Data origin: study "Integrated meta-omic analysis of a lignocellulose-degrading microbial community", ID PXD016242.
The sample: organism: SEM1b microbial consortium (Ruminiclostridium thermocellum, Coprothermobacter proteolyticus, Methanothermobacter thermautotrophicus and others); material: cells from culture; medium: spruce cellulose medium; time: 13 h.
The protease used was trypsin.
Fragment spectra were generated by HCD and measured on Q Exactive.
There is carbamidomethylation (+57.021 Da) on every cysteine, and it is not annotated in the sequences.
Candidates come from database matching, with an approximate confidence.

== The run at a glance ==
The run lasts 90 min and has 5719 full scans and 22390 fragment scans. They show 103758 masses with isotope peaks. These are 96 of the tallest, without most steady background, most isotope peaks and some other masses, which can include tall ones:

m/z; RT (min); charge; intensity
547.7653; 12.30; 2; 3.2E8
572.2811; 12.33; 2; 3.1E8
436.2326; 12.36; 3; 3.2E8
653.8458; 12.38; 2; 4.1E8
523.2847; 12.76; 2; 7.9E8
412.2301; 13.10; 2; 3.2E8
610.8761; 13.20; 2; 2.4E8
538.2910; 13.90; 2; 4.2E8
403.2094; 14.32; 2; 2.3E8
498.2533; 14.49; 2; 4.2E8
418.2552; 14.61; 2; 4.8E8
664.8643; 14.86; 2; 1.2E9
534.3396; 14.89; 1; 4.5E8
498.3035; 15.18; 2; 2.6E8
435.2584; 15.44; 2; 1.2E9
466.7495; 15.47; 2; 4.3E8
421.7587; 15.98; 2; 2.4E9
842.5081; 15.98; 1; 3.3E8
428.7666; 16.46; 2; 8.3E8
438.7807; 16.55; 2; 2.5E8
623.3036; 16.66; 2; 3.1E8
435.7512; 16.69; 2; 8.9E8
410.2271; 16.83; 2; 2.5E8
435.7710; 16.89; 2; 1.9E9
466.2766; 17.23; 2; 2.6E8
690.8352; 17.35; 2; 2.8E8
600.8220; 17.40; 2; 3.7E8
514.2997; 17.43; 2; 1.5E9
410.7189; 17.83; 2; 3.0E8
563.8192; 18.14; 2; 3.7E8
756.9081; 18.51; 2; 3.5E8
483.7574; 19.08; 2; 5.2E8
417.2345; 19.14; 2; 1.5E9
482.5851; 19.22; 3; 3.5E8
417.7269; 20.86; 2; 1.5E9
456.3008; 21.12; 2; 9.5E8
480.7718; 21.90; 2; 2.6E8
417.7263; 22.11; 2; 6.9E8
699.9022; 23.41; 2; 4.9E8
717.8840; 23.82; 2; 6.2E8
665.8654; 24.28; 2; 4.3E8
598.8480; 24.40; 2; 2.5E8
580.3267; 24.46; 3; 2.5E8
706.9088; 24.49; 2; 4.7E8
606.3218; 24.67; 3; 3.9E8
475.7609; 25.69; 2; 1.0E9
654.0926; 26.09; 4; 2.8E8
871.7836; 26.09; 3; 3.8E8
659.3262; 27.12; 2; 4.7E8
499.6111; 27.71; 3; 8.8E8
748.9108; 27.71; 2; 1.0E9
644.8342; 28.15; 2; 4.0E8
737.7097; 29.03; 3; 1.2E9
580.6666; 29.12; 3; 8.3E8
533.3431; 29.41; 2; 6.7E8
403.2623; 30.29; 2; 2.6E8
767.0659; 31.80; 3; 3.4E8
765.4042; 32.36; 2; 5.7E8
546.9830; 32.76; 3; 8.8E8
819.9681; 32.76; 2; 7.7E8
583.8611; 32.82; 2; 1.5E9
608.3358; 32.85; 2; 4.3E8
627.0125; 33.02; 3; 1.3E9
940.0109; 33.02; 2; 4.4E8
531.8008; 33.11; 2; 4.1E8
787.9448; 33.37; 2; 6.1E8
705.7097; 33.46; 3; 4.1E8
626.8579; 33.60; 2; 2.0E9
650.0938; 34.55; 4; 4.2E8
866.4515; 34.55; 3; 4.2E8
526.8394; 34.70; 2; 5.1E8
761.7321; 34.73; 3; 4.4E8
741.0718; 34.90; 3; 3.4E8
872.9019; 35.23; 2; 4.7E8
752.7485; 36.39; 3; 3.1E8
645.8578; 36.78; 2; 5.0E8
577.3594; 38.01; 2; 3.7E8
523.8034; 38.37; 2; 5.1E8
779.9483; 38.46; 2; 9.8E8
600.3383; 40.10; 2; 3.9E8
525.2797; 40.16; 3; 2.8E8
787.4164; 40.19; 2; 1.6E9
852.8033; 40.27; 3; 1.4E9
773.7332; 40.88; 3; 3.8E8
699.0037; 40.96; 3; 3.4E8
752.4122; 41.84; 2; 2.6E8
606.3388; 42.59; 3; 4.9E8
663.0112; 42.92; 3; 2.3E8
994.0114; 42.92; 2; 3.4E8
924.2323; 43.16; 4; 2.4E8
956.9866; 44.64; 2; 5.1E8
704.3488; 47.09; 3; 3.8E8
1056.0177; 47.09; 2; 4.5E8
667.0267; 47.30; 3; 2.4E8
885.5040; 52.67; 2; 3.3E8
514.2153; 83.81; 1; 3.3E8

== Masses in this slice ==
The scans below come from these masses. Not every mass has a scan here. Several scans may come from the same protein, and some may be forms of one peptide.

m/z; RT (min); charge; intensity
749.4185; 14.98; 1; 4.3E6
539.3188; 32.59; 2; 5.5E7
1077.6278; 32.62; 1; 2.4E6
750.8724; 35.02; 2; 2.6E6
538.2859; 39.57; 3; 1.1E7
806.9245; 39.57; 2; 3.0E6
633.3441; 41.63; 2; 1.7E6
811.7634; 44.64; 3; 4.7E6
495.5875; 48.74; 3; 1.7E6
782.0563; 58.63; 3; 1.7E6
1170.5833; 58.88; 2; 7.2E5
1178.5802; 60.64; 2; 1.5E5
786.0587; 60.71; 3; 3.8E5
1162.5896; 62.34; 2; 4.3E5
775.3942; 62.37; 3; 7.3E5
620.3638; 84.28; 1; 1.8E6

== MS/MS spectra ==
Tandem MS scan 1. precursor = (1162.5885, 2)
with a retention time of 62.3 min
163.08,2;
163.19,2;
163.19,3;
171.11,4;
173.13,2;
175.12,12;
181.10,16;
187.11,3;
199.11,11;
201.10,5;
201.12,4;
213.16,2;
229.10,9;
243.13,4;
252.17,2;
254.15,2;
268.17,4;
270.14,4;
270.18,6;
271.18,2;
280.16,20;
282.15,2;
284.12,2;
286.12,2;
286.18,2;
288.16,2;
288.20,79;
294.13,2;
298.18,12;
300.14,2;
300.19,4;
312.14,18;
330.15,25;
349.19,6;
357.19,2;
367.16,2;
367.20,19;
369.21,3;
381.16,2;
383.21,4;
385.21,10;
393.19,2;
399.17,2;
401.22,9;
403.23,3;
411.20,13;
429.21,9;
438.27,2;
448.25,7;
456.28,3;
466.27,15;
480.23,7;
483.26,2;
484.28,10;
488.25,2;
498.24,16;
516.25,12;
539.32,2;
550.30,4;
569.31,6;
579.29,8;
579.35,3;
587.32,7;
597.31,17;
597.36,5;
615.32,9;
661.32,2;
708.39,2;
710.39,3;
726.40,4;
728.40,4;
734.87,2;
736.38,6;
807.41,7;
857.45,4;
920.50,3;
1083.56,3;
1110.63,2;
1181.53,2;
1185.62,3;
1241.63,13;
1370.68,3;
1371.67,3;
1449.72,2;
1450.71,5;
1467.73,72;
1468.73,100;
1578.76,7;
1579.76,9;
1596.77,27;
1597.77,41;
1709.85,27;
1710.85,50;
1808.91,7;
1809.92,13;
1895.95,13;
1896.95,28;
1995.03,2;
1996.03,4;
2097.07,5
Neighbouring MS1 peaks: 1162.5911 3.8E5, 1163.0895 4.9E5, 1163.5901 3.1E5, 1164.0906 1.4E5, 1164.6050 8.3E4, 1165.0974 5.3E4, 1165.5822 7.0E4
Fragment annotation:
int. PT-CO 171.11
int. TV-CO 173.13
y(1) 175.12
int. PT-H2O 181.10
int. VS 187.11
int. PT 199.11
a(2) 201.10
int. TV 201.12
int. VI 213.16
b(2) 229.10
int. IE 243.13
int. VSV-H2O 268.17
int. TVS-H2O 270.14
y(2)-NH3 271.18
int. PTV-H2O 280.16
int. PEG 284.12
int. VSV 286.18
int. TVS 288.16
y(2) 288.20
int. PTV 298.18
int. SVI 300.19
b(3)-H2O 312.14
b(3) 330.15
int. PTVS 385.21
a(4) 401.22
y(3) 403.23
b(4)-H2O 411.20
b(4) 429.21
int. PTVSV 484.28
a(5) 488.25
b(5)-H2O 498.24
b(5) 516.25
y(4) 550.30
a(6) 587.32
b(6)-H2O 597.31
int. PTVSVI 597.36
b(6) 615.32
int. PEGTYL 661.32
b(7)-H2O 710.39
b(7) 728.40
y(5) 736.38
y(6) 807.41
b(8) 857.45
y(7) 920.50
y(8) 1083.56
y(11) 1370.68
y(11) isotope 1371.67
y(12)-H2O 1449.72
y(12) 1467.73
y(12) isotope 1468.73
y(13)-H2O 1578.76
y(13)-H2O isotope 1579.76
y(13) 1596.77
y(13) isotope 1597.77
y(14) 1709.85
y(14) isotope 1710.85
y(15) 1808.91
y(15) isotope 1809.92
y(16) 1895.95
y(16) isotope 1896.95
y(17) 1995.03
y(17) isotope 1996.03
First choice: MPTVSVIEPEGTYLAWFDIR [0.99]
Protein: cysteine-S-conjugate beta-lyase (COPRO5265_1490, B5Y668, Coprothermobacter proteolyticus)

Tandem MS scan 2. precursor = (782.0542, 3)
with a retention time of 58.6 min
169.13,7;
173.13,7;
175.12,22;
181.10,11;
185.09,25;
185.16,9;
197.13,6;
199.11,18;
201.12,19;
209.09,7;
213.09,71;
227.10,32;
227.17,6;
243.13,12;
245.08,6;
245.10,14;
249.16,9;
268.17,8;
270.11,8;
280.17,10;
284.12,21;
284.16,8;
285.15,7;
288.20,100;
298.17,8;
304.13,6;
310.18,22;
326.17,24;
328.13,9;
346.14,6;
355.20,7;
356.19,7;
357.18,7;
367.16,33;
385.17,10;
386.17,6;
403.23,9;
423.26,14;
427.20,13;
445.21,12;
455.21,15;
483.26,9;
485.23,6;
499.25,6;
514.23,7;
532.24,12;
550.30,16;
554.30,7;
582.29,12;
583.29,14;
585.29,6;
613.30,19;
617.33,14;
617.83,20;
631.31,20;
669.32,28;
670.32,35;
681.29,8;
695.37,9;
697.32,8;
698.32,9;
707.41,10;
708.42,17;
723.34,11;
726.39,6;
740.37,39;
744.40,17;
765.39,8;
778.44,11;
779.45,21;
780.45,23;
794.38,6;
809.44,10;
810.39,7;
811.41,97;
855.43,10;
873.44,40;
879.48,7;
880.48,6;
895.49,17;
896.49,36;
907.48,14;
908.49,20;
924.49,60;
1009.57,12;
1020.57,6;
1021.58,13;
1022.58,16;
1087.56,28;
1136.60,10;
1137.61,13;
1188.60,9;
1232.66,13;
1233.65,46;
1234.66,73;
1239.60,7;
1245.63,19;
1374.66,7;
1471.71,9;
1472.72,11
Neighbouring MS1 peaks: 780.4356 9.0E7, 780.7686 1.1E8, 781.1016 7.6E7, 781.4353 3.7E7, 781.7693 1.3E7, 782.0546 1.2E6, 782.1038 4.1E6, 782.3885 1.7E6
Against scan 1, this peptide measures about 19.98 Da heavier. The peaks in common include scan 1's y(1), y(2), y(3) and y(4).
Fragment annotation:
y(1) 175.12
b(2)-CH4SO 181.10
b(2) 245.10
int. PTV-H2O 280.17
int. PEG 284.12
y(2) 288.20
int. PTV 298.17
b(3)-H2O 328.13
b(3) 346.14
int. PEGT 385.17
y(3) 403.23
b(4)-H2O 427.20
b(4) 445.21
b(5)-H2O 514.23
b(5) 532.24
y(4) 550.30
b(6)-H2O 613.30
b(6) 631.31
y(5)-NH3 723.34
b(7)-H2O 726.39
y(5) 740.37
b(7) 744.40
y(6)-NH3 794.38
b(8)-CH4SO 809.44
y(6) 811.41
b(8)-H2O 855.43
b(8) 873.44
y(7) 924.49
y(8) 1087.56
y(9) 1188.60
b(12)-H2O 1239.60
y(10) 1245.63
y(11) 1374.66
y(12) 1471.71
y(12) isotope 1472.72
First choice: M[Oxidation]PTVSVIEPEGTYLAW[Trp->Kynurenin]FDIR [0.85] or other [0.15]
Protein: cysteine-S-conjugate beta-lyase (COPRO5265_1490, B5Y668, Coprothermobacter proteolyticus)

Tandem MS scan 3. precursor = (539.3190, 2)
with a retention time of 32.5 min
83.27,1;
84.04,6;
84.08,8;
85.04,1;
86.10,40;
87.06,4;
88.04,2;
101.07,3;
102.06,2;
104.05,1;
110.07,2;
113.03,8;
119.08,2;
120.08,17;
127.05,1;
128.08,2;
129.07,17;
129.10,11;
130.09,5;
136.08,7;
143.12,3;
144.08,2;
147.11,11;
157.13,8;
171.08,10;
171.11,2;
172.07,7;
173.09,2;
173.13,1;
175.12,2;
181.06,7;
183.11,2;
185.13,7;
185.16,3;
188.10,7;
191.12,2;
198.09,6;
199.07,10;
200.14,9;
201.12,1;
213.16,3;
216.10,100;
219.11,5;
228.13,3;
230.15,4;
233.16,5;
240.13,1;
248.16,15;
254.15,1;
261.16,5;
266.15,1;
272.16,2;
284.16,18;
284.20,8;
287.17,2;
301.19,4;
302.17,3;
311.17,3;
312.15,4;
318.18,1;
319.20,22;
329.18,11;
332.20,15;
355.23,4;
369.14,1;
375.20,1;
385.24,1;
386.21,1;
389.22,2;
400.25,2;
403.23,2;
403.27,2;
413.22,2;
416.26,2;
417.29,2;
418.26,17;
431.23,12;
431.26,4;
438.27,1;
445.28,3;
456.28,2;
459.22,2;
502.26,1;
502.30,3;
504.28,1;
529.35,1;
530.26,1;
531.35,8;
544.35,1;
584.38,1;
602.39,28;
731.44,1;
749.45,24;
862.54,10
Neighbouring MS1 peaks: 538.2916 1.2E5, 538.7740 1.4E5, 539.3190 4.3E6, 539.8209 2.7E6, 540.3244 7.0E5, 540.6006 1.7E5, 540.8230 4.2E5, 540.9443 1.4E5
Fragment annotation:
imm(K-NH3) 84.08
imm(L/I) 86.10
imm(N) 87.06
imm(F) 120.08
y(1)-H2O 129.10
y(1)-NH3 130.09
int. VA-CO 143.12
y(1) 147.11
int. AI-CO 157.13
int. VA 171.11
int. AT 173.09
int. AI 185.13
int. IV-CO 185.16
a(2) 188.10
int. FA-CO 191.12
b(2)-H2O 198.09
b(2)-NH3 199.07
int. NL-CO 200.14
int. IV 213.16
b(2) 216.10
int. FA 219.11
int. NL 228.13
y(2)-H2O 230.15
int. LF-CO 233.16
y(2) 248.16
int. VAT-H2O 254.15
int. LF 261.16
int. VAT 272.16
int. AIV 284.20
a(3) 301.19
y(3)-NH3 302.17
b(3)-H2O 311.17
b(3)-NH3 312.15
y(3) 319.20
b(3) 329.18
int. LFA 332.20
int. AIVA 355.23
int. NLF 375.20
int. IVAT 385.24
y(4)-H2O 400.25
y(4) 418.26
int. FAIV 431.26
int. LFAI 445.28
b(4)-NH3 459.22
b(5)-NH3 530.26
y(5) 531.35
y(6)-H2O 584.38
y(6) 602.39
y(7)-H2O 731.44
y(7) 749.45
y(8) 862.54
First choice: TNLFAIVATK [0.99]
Protein: cysteine-S-conjugate beta-lyase (COPRO5265_1490, B5Y668, Coprothermobacter proteolyticus)

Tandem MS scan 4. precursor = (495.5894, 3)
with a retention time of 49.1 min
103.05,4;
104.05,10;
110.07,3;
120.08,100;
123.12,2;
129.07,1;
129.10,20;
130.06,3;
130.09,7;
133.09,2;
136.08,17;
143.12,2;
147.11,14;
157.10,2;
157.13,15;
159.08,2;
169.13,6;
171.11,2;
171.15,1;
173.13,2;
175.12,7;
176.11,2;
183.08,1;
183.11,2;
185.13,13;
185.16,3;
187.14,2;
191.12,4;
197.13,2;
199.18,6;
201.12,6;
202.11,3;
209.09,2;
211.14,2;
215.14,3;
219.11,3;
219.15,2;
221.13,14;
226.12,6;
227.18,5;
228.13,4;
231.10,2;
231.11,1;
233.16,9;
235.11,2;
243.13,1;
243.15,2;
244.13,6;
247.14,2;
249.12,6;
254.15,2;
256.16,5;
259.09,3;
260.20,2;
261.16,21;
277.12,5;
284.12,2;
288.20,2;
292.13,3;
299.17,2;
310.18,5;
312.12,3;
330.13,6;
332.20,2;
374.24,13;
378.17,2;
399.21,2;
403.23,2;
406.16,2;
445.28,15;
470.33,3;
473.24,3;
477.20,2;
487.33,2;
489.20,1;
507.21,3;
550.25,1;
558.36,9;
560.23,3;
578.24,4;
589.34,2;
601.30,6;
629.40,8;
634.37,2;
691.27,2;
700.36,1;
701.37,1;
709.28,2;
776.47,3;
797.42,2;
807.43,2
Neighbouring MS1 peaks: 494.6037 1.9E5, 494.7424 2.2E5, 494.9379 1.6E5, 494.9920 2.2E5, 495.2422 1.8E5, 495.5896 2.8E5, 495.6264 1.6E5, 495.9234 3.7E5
Fragment annotation:
imm(M) 104.05
imm(F) 120.08
y(1)-H2O 129.10
y(1)-NH3 130.09
y(1) 147.11
int. AL-CO 157.13
int. AL 185.13
int. FA-CO 191.12
int. FA 219.11
a(2) 221.13
int. LN 228.13
int. EE-CO 231.10
b(2)-H2O 231.11
y(2)-H2O 243.15
y(2)-NH3 244.13
b(2) 249.12
int. ALA 256.16
int. EE 259.09
y(2) 261.16
int. FE 277.12
int. ALN 299.17
int. EEA-H2O 312.12
int. EEA 330.13
int. FAL 332.20
y(3) 374.24
b(3) 378.17
int. FALA 403.23
int. FEE 406.16
y(4) 445.28
int. FEEA 477.20
b(4)-H2O 489.20
b(4) 507.21
a(5) 550.25
y(5) 558.36
b(5)-H2O 560.23
b(5) 578.24
y(6) 629.40
b(6)-H2O 691.27
b(6) 709.28
y(7) 776.47
First choice: TFEEAMFALALNK [0.99]
Protein: cysteine-S-conjugate beta-lyase (COPRO5265_1490, B5Y668, Coprothermobacter proteolyticus)

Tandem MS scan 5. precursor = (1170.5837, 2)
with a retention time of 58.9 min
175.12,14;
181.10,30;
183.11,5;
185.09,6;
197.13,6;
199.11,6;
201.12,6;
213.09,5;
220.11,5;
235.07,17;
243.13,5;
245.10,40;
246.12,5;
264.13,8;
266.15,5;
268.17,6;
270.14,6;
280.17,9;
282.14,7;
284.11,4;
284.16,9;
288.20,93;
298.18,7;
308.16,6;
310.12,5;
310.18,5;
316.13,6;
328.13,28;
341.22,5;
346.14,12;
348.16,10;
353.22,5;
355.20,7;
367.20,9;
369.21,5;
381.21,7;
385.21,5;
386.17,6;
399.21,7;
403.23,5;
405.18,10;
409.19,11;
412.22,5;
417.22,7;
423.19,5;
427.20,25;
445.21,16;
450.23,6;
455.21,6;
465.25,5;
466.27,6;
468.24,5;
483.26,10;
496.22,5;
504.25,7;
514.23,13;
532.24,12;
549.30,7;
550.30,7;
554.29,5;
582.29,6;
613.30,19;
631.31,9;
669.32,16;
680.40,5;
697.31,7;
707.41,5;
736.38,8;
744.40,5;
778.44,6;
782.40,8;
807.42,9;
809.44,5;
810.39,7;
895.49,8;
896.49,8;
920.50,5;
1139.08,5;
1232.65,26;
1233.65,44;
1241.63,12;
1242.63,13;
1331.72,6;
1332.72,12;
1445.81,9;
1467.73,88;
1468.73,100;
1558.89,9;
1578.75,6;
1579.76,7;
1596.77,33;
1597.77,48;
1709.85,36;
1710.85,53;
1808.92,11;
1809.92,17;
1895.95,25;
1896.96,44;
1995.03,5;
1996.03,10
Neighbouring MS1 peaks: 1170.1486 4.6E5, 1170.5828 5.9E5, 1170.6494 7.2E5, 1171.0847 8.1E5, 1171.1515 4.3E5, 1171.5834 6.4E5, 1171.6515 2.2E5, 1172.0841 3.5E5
Relative to scan 2, this peptide measures about 3.99 Da lighter. The peaks in common include scan 2's b(4), b(5), b(6), b(7), y(1), y(2), y(3) and y(4). Moved by the same mass: scan 2's y(5) to 736.38, y(6) to 807.42, y(7) to 920.50, y(10) to 1241.63, y(12) to 1467.73.
Fragment annotation:
y(1) 175.12
b(2)-CH4SO 181.10
b(2) 245.10
int. PTV-H2O 280.17
b(3)-CH4SO 282.14
y(2) 288.20
int. PTV 298.18
b(3)-H2O 328.13
b(3) 346.14
b(4)-CH4SO 381.21
int. PTVS 385.21
y(3) 403.23
a(4) 417.22
b(4)-H2O 427.20
b(4) 445.21
b(5)-CH4SO 468.24
a(5) 504.25
b(5)-H2O 514.23
b(5) 532.24
y(4) 550.30
b(6)-H2O 613.30
b(6) 631.31
b(7)-CH4SO 680.40
y(5) 736.38
b(7) 744.40
y(6) 807.42
b(8)-CH4SO 809.44
y(7) 920.50
y(10) 1241.63
y(10) isotope 1242.63
y(12) 1467.73
y(12) isotope 1468.73
y(13)-H2O 1578.75
y(13)-H2O isotope 1579.76
y(13) 1596.77
y(13) isotope 1597.77
y(14) 1709.85
y(14) isotope 1710.85
y(15) 1808.92
y(15) isotope 1809.92
y(16) 1895.95
y(16) isotope 1896.96
y(17) 1995.03
y(17) isotope 1996.03
First choice: M[Oxidation]PTVSVIEPEGTYLAWFDIR [0.99]
Protein: cysteine-S-conjugate beta-lyase (COPRO5265_1490, B5Y668, Coprothermobacter proteolyticus)
Apparently also in the isolation window: SPVAGAADILLVPDIEAGNILYK (2+), giving b(2) 185.09, b(3) 284.16, y(2) 310.18, b(4) 355.20, b(5) 412.22, b(6) 483.26, b(7) 554.29, b(8) 669.32, y(6) 707.41, y(7) 778.44, b(9) 782.40, b(10) 895.49, y(11) 1232.65, y(12) 1331.72

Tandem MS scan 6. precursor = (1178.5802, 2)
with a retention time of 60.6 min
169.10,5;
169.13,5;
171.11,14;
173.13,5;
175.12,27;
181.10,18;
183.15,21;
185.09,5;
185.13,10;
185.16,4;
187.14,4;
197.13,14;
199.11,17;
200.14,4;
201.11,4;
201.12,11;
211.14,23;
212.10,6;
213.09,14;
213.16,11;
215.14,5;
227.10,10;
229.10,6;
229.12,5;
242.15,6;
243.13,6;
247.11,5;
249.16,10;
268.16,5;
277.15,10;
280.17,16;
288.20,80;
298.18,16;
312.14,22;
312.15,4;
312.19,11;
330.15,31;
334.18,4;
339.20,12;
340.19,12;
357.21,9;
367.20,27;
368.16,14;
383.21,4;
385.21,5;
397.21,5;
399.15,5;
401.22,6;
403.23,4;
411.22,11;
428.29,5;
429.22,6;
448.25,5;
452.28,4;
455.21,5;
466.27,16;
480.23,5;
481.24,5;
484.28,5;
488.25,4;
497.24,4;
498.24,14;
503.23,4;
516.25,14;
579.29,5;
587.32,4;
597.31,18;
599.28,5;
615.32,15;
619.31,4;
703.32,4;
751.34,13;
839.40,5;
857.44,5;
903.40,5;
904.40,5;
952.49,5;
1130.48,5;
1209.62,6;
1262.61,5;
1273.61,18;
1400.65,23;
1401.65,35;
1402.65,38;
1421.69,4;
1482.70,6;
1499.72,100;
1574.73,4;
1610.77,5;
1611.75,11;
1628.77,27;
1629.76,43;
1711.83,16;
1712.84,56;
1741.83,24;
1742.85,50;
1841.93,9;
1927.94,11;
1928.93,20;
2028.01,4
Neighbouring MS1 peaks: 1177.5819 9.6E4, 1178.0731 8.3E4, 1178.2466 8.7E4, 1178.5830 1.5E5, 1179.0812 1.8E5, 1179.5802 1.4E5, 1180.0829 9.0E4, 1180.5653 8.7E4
Relative to scan 1, this peptide measures about 31.98 Da heavier. Shared peaks include that scan's b(3), b(4), b(5), b(6), b(8), y(1), y(2) and y(3). Moved by the same mass: that scan's y(6) to 839.40, y(7) to 952.49, y(11) to 1402.65, y(12) to 1499.72, y(13) to 1628.77.
Fragment annotation:
y(1) 175.12
a(2) 201.11
b(2) 229.10
int. PTV-H2O 280.17
y(2) 288.20
int. PTV 298.18
b(3)-H2O 312.14
b(3) 330.15
int. IEP 340.19
int. PTVS 385.21
a(4) 401.22
y(3) 403.23
b(4) 429.22
int. PTVSV 484.28
a(5) 488.25
b(5)-H2O 498.24
b(5) 516.25
a(6) 587.32
b(6)-H2O 597.31
b(6) 615.32
y(5)-NH3 751.34
y(6) 839.40
b(8) 857.44
y(7) 952.49
y(10) 1273.61
y(11) 1402.65
y(12)-NH3 1482.70
y(12) 1499.72
y(13)-NH3 1611.75
y(13) 1628.77
y(13) isotope 1629.76
y(14) 1741.83
y(14) isotope 1742.85
y(16) 1927.94
First choice: MPTVSVIEPEGTYLAW[Dioxidation]FDIR [0.85] or other [0.15]
Protein: cysteine-S-conjugate beta-lyase (COPRO5265_1490, B5Y668, Coprothermobacter proteolyticus)

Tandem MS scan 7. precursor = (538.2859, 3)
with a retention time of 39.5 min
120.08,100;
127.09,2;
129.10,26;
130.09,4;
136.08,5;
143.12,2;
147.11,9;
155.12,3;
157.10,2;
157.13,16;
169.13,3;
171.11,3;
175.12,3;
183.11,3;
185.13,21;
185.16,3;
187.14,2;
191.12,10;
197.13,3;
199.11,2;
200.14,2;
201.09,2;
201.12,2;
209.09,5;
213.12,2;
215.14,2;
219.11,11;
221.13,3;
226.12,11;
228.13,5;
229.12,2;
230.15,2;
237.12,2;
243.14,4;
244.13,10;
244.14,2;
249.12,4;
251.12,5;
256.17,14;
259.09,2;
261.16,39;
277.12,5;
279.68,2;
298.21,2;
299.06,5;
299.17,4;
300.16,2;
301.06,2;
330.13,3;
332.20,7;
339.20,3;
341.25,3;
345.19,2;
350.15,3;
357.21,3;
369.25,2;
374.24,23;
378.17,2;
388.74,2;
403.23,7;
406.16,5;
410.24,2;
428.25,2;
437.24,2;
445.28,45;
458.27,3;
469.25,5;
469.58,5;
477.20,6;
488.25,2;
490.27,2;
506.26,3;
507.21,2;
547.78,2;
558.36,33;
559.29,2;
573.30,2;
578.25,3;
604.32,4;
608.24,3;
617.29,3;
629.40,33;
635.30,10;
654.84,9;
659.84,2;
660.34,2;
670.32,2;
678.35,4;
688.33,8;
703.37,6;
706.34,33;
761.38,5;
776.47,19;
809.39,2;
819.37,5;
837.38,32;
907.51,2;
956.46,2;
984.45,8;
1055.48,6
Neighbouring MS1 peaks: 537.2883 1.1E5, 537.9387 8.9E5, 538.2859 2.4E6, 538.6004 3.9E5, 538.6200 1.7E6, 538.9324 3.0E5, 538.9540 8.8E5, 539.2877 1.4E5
Compared with scan 4, the neutral mass is about 128.09 Da heavier. Recurring here: scan 4's y(1), y(2), y(3), y(4), y(5), y(6) and y(7). Shifted by that mass: that scan's b(3) to 506.26 (b(4) here), b(4) to 635.30 (b(5) here), b(5) to 706.34 (b(6) here), b(6) to 837.38 (b(7) here).
Fragment annotation:
imm(F) 120.08
y(1)-H2O 129.10
y(1)-NH3 130.09
y(1) 147.11
int. AL-CO 157.13
int. AL 185.13
int. FA-CO 191.12
int. LN-CO 200.14
int. EA 201.09
b(2)-NH3 213.12
int. FA 219.11
int. TF-CO 221.13
int. LN 228.13
b(2) 230.15
y(2)-H2O 243.14
y(2)-NH3 244.13
int. TF 249.12
int. ALA 256.17
int. EE 259.09
y(2) 261.16
int. FE 277.12
y(5)(2+) 279.68
int. LAL 298.21
int. ALN 299.17
int. EEA 330.13
int. FAL 332.20
int. AMF 350.15
y(3)-NH3 357.21
int. ALAL 369.25
y(3) 374.24
int. TFE 378.17
y(7)(2+) 388.74
int. FALA 403.23
int. FEE 406.16
y(4)-NH3 428.25
y(4) 445.28
int. FEEA 477.20
b(4)-H2O 488.25
b(4) 506.26
int. TFEE 507.21
y(5) 558.36
b(5)-H2O 617.29
y(6) 629.40
b(5) 635.30
a(6) 678.35
b(6)-H2O 688.33
b(6) 706.34
y(7) 776.47
a(7) 809.39
b(7)-H2O 819.37
b(7) 837.38
y(8) 907.51
a(8) 956.46
b(8) 984.45
b(9) 1055.48
First choice: KTFEEAMFALALNK [0.99]
Protein: cysteine-S-conjugate beta-lyase (COPRO5265_1490, B5Y668, Coprothermobacter proteolyticus)

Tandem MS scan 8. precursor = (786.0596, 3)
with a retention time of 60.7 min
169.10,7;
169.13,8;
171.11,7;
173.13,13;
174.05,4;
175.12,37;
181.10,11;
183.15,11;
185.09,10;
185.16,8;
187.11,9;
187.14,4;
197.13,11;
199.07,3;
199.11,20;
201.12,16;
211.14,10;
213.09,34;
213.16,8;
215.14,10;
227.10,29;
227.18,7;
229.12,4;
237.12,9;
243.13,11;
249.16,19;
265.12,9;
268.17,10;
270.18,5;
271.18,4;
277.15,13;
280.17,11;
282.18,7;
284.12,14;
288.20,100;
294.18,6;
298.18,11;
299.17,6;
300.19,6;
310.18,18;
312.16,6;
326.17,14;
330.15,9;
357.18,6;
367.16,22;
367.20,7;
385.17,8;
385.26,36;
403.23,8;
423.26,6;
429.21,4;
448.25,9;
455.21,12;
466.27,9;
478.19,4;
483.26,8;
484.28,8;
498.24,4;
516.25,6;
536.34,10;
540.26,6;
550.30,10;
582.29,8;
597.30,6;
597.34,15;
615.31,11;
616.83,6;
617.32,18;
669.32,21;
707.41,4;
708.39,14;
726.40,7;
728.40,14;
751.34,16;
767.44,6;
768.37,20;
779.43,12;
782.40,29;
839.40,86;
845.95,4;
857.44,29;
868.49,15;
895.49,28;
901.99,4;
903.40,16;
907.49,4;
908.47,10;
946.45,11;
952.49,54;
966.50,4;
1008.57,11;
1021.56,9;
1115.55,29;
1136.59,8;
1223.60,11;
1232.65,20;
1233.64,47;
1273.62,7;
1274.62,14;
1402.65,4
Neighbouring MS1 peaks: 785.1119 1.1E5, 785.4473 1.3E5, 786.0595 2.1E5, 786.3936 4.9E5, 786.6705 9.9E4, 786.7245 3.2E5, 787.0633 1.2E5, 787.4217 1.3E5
The same neutral mass as scan 6, in a different charge state and at about the same time. Shared peaks include that scan's b(8), y(1), y(2), y(3), y(6), y(7), y(10) and y(11).
Fragment annotation:
y(1) 175.12
y(2)-NH3 271.18
int. PTV-H2O 280.17
int. SVI-H2O 282.18
int. PEG 284.12
y(2) 288.20
int. PTV 298.18
int. SVI 300.19
b(3) 330.15
int. PEGT 385.17
y(3) 403.23
b(4) 429.21
int. PTVSV 484.28
b(5)-H2O 498.24
b(5) 516.25
y(4) 550.30
b(6)-H2O 597.30
b(6) 615.31
b(7) 728.40
y(5)-NH3 751.34
y(5) 768.37
y(6) 839.40
b(8) 857.44
y(7) 952.49
y(8) 1115.55
b(12)-H2O 1223.60
y(10) 1273.62
y(11) 1402.65
First choice: MPTVSVIEPEGTYLAW[Dioxidation]FDIR [0.90]
Protein: cysteine-S-conjugate beta-lyase (COPRO5265_1490, B5Y668, Coprothermobacter proteolyticus)

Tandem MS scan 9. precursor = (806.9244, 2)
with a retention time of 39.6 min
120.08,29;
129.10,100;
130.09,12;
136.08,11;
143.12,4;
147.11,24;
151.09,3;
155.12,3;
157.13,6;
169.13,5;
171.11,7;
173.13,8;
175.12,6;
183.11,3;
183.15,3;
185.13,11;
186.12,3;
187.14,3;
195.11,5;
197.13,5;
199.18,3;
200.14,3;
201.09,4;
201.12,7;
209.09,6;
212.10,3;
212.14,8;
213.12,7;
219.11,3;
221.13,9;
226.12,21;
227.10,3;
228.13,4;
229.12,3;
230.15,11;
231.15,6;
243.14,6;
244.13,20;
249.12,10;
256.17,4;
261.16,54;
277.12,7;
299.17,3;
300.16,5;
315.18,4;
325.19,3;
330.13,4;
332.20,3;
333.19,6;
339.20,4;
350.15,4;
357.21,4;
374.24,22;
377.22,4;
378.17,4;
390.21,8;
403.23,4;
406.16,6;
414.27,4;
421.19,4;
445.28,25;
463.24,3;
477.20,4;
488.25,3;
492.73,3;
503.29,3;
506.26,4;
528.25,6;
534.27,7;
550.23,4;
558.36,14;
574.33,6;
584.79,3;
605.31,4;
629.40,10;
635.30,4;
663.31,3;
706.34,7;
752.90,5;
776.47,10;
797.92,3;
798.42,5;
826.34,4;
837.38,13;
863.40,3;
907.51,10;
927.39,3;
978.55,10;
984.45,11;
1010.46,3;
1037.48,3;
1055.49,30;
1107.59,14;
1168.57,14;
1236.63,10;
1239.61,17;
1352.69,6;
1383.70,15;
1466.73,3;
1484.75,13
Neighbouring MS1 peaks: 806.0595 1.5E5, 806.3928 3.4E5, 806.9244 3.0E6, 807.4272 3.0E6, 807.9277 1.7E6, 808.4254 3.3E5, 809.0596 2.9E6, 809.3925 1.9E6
The same neutral mass as scan 7, in a different charge state and at about the same time. Recurring here: that scan's y(1), y(2), y(3), y(4), y(5), y(6), y(7) and y(8).
Fragment annotation:
imm(F) 120.08
y(1)-H2O 129.10
y(1)-NH3 130.09
y(1) 147.11
int. AL-CO 157.13
int. AL 185.13
int. LN-CO 200.14
int. EA 201.09
b(2)-H2O 212.14
b(2)-NH3 213.12
int. FA 219.11
int. TF-CO 221.13
int. LN 228.13
b(2) 230.15
y(2)-H2O 243.14
y(2)-NH3 244.13
int. TF 249.12
int. ALA 256.17
y(2) 261.16
int. FE 277.12
int. ALN 299.17
int. EEA 330.13
int. FAL 332.20
int. AMF 350.15
y(3)-NH3 357.21
y(3) 374.24
b(3) 377.22
int. TFE 378.17
int. FALA 403.23
int. FEE 406.16
int. AMFA 421.19
y(4) 445.28
int. MFAL 463.24
int. FEEA 477.20
b(4)-H2O 488.25
b(8)(2+) 492.73
b(4) 506.26
b(9)(2+) 528.25
y(5) 558.36
b(10)(2+) 584.79
y(6) 629.40
b(5) 635.30
b(6) 706.34
y(7) 776.47
p-H2O(2+) 797.92
p-NH3(2+) 798.42
b(7) 837.38
y(8) 907.51
y(9) 978.55
b(8) 984.45
b(9)-H2O 1037.48
b(9) 1055.49
y(10) 1107.59
b(10) 1168.57
y(11) 1236.63
b(11) 1239.61
b(12) 1352.69
y(12) 1383.70
b(13) 1466.73
y(13) 1484.75
First choice: KTFEEAMFALALNK [0.99]
Protein: cysteine-S-conjugate beta-lyase (COPRO5265_1490, B5Y668, Coprothermobacter proteolyticus)

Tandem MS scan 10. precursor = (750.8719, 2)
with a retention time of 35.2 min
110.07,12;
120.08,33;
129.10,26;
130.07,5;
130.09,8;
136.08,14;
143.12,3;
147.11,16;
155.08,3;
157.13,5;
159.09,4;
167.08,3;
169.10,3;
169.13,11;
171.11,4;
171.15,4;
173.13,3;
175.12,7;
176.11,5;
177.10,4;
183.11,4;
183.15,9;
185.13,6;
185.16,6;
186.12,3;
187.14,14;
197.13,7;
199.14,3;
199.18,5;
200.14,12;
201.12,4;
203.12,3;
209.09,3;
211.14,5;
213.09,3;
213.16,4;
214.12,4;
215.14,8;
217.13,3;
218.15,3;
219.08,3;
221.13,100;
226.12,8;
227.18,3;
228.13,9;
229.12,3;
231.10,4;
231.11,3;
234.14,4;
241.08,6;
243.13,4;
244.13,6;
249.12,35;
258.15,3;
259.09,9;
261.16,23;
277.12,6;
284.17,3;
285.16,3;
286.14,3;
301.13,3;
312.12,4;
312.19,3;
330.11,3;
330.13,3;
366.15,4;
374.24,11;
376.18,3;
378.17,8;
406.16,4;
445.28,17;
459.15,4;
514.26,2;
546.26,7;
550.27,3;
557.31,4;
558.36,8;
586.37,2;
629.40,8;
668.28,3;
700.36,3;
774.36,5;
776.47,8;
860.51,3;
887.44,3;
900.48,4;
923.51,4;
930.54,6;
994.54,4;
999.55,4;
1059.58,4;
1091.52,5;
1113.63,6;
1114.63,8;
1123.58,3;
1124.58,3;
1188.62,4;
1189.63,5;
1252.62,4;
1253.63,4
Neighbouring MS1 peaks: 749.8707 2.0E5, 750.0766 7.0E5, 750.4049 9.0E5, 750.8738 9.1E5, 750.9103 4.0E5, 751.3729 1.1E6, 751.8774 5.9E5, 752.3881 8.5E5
Relative to scan 4, the neutral mass is about 15.98 Da heavier. The peaks in common include scan 4's b(3), y(1), y(2), y(3), y(4), y(5), y(6) and y(7).
Fragment annotation:
imm(F) 120.08
y(1)-H2O 129.10
y(1)-NH3 130.09
y(1) 147.11
int. AL-CO 157.13
int. AL 185.13
int. LN-CO 200.14
int. AM[Oxidation] 219.08
a(2) 221.13
int. LN 228.13
int. EE-CO 231.10
b(2)-H2O 231.11
int. EE-H2O 241.08
y(2)-NH3 244.13
b(2) 249.12
int. EE 259.09
y(2) 261.16
int. FE 277.12
int. EEA-H2O 312.12
int. EEA 330.13
int. AM[Oxidation]F 366.15
y(3) 374.24
b(3) 378.17
int. FEE 406.16
y(4) 445.28
y(5) 558.36
y(6) 629.40
y(7) 776.47
y(8) 923.51
y(9)-CH4SO 930.54
y(9) 994.54
y(10)-CH4SO 1059.58
y(10) 1123.58
y(10) isotope 1124.58
y(11)-CH4SO 1188.62
y(11)-CH4SO isotope 1189.63
y(11) 1252.62
y(11) isotope 1253.63
First choice: TFEEAM[Oxidation]FALALNK [0.99]
Protein: cysteine-S-conjugate beta-lyase (COPRO5265_1490, B5Y668, Coprothermobacter proteolyticus)

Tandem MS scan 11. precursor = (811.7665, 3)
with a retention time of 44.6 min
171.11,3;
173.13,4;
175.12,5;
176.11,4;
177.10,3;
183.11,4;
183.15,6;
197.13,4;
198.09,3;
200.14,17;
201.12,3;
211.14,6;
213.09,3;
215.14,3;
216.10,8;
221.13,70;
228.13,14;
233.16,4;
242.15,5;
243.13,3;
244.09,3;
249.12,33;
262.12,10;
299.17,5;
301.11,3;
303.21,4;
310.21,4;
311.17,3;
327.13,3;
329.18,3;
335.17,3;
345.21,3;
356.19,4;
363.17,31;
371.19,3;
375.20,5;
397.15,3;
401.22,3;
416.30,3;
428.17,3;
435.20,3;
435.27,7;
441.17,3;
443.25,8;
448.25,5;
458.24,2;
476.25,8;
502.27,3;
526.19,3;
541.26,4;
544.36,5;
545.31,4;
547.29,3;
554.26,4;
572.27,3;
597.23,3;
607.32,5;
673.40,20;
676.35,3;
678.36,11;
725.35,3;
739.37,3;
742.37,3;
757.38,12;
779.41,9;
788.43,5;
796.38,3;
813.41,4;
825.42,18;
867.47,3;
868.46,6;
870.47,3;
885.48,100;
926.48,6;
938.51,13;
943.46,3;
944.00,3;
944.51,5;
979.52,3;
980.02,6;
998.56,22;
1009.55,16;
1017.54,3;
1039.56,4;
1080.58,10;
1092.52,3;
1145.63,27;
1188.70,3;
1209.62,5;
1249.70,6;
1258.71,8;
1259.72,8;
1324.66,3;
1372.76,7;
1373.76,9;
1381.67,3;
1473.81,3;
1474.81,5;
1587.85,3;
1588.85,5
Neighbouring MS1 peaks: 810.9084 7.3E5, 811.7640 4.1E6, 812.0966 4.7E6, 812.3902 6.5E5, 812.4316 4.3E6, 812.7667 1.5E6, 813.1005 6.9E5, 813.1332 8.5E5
Fragment annotation:
int. GL 171.11
int. IP-CO 183.15
int. NT-H2O 198.09
y(3)-NH3(2+) 200.14
int. IP 211.14
int. PD 213.09
int. LE-CO 215.14
int. NT 216.10
a(2) 221.13
int. NL 228.13
int. QL 242.15
int. LE 243.13
int. EN 244.09
b(2) 249.12
int. FN 262.12
int. NLA 299.17
y(2) 303.21
int. TNL-H2O 311.17
int. TNL 329.18
a(3) 335.17
int. NLAG 356.19
b(3) 363.17
int. EQL 371.19
int. FNL 375.20
y(3) 416.30
y(7)(2+) 443.25
a(4) 448.25
b(4)-H2O 458.24
b(4) 476.25
y(4) 544.36
b(5) 547.29
y(5) 673.40
int. PDEQLR 739.37
y(6) 788.43
y(7)-H2O 867.47
y(7)-NH3 868.46
y(7) 885.48
b(9)-NH3 943.46
y(16)(2+) 944.00
y(16)(2+) isotope 944.51
y(17)(2+) 979.52
y(17)(2+) isotope 980.02
y(8) 998.56
y(9) 1145.63
y(10) 1258.71
y(10) isotope 1259.72
y(11) 1372.76
y(11) isotope 1373.76
y(12) 1473.81
y(12) isotope 1474.81
y(13) 1587.85
y(13) isotope 1588.85
First choice: TFNLAGLENTNLFIPDEQLRK [0.99]
Protein: cysteine-S-conjugate beta-lyase (COPRO5265_1490, B5Y668, Coprothermobacter proteolyticus)

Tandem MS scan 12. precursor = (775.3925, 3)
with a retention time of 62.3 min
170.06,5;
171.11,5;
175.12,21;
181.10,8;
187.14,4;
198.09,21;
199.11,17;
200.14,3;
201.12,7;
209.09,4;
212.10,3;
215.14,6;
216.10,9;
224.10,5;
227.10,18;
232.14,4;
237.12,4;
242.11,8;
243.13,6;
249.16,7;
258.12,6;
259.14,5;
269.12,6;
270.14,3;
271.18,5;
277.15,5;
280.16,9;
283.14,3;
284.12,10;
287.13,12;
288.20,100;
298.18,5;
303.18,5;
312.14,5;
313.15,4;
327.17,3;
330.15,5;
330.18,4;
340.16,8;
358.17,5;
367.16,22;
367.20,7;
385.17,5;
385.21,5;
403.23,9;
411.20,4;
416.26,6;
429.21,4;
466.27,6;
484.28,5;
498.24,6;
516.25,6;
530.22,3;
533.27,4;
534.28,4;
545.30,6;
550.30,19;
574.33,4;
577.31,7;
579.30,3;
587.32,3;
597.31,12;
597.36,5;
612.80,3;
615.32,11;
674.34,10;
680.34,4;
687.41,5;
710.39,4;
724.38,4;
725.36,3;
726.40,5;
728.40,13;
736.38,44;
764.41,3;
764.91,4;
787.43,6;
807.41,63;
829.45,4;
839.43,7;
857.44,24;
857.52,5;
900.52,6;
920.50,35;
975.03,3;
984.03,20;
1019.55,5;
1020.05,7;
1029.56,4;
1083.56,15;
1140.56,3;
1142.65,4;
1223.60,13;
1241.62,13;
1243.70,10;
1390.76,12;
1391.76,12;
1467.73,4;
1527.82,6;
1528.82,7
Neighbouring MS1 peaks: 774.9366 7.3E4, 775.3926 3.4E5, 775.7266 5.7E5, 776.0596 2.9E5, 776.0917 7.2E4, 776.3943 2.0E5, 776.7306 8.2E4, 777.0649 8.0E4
The same neutral mass as scan 1, at another charge and at about the same time. Shared peaks include that scan's y(1), y(2), y(3), y(4), y(5), y(6), y(7) and y(12).
Fragment annotation:
int. PT-CO 171.11
y(1) 175.12
int. PT-H2O 181.10
int. PT 199.11
int. TV 201.12
int. EP-H2O 209.09
int. IE-CO 215.14
int. EP 227.10
int. IE 243.13
int. YL-CO 249.16
int. AW 258.12
y(2)-NH3 271.18
int. YL 277.15
int. PTV-H2O 280.16
int. PEG 284.12
y(2) 288.20
int. PTV 298.18
b(3)-H2O 312.14
b(3) 330.15
int. PEGT 385.17
int. PTVS 385.21
y(3) 403.23
b(4)-H2O 411.20
b(4) 429.21
int. PTVSV 484.28
b(5)-H2O 498.24
b(5) 516.25
y(4)-NH3 533.27
y(4) 550.30
a(6) 587.32
b(6)-H2O 597.31
int. PTVSVI 597.36
y(10)-NH3(2+) 612.80
b(6) 615.32
b(7)-H2O 710.39
y(12)-H2O(2+) 725.36
b(7) 728.40
y(5) 736.38
y(6) 807.41
a(8) 829.45
b(8)-H2O 839.43
b(8) 857.44
y(7) 920.50
b(11) 1140.56
b(12)-H2O 1223.60
y(12) 1467.73
First choice: MPTVSVIEPEGTYLAWFDIR [0.99]
Protein: cysteine-S-conjugate beta-lyase (COPRO5265_1490, B5Y668, Coprothermobacter proteolyticus)
Apparently also in the isolation window: GSAAAPTAGLHFTLELLEELAGR (3+), giving b(3) 216.10, y(2) 232.14, b(4) 287.13, y(3) 303.18, b(5) 358.17, y(4) 416.26, y(5) 545.30, y(6) 674.34, y(7) 787.43, y(8) 900.52, y(9) 1029.56, y(12) 1390.76, y(13) 1527.82

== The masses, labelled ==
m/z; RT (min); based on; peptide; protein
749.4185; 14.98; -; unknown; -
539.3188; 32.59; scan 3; TNLFAIVATK; cysteine-S-conjugate beta-lyase (B5Y668)
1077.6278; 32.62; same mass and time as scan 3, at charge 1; TNLFAIVATK; cysteine-S-conjugate beta-lyase (B5Y668)
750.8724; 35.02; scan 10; TFEEAM[Oxidation]FALALNK; cysteine-S-conjugate beta-lyase (B5Y668)
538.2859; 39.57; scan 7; KTFEEAMFALALNK; cysteine-S-conjugate beta-lyase (B5Y668)
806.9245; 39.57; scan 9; KTFEEAMFALALNK; cysteine-S-conjugate beta-lyase (B5Y668)
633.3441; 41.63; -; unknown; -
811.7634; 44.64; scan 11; TFNLAGLENTNLFIPDEQLRK; cysteine-S-conjugate beta-lyase (B5Y668)
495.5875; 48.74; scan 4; TFEEAMFALALNK; cysteine-S-conjugate beta-lyase (B5Y668)
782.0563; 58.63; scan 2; M[Oxidation]PTVSVIEPEGTYLAW[Trp->Kynurenin]FDIR; cysteine-S-conjugate beta-lyase (B5Y668)
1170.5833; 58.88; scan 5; M[Oxidation]PTVSVIEPEGTYLAWFDIR; cysteine-S-conjugate beta-lyase (B5Y668)
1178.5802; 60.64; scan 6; MPTVSVIEPEGTYLAW[Dioxidation]FDIR; cysteine-S-conjugate beta-lyase (B5Y668)
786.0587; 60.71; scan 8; MPTVSVIEPEGTYLAW[Dioxidation]FDIR; cysteine-S-conjugate beta-lyase (B5Y668)
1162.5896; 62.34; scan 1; MPTVSVIEPEGTYLAWFDIR; cysteine-S-conjugate beta-lyase (B5Y668)
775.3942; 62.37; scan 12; MPTVSVIEPEGTYLAWFDIR; cysteine-S-conjugate beta-lyase (B5Y668)
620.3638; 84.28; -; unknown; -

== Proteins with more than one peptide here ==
- Scans 1, 2, 3, 4, 5, 6, 7, 8, 9, 10, 11 and 12: 5 peptides of cysteine-S-conjugate beta-lyase (COPRO5265_1490, B5Y668, Coprothermobacter proteolyticus). These scans cover residues 239-282 and 314-333 of its 391 residues.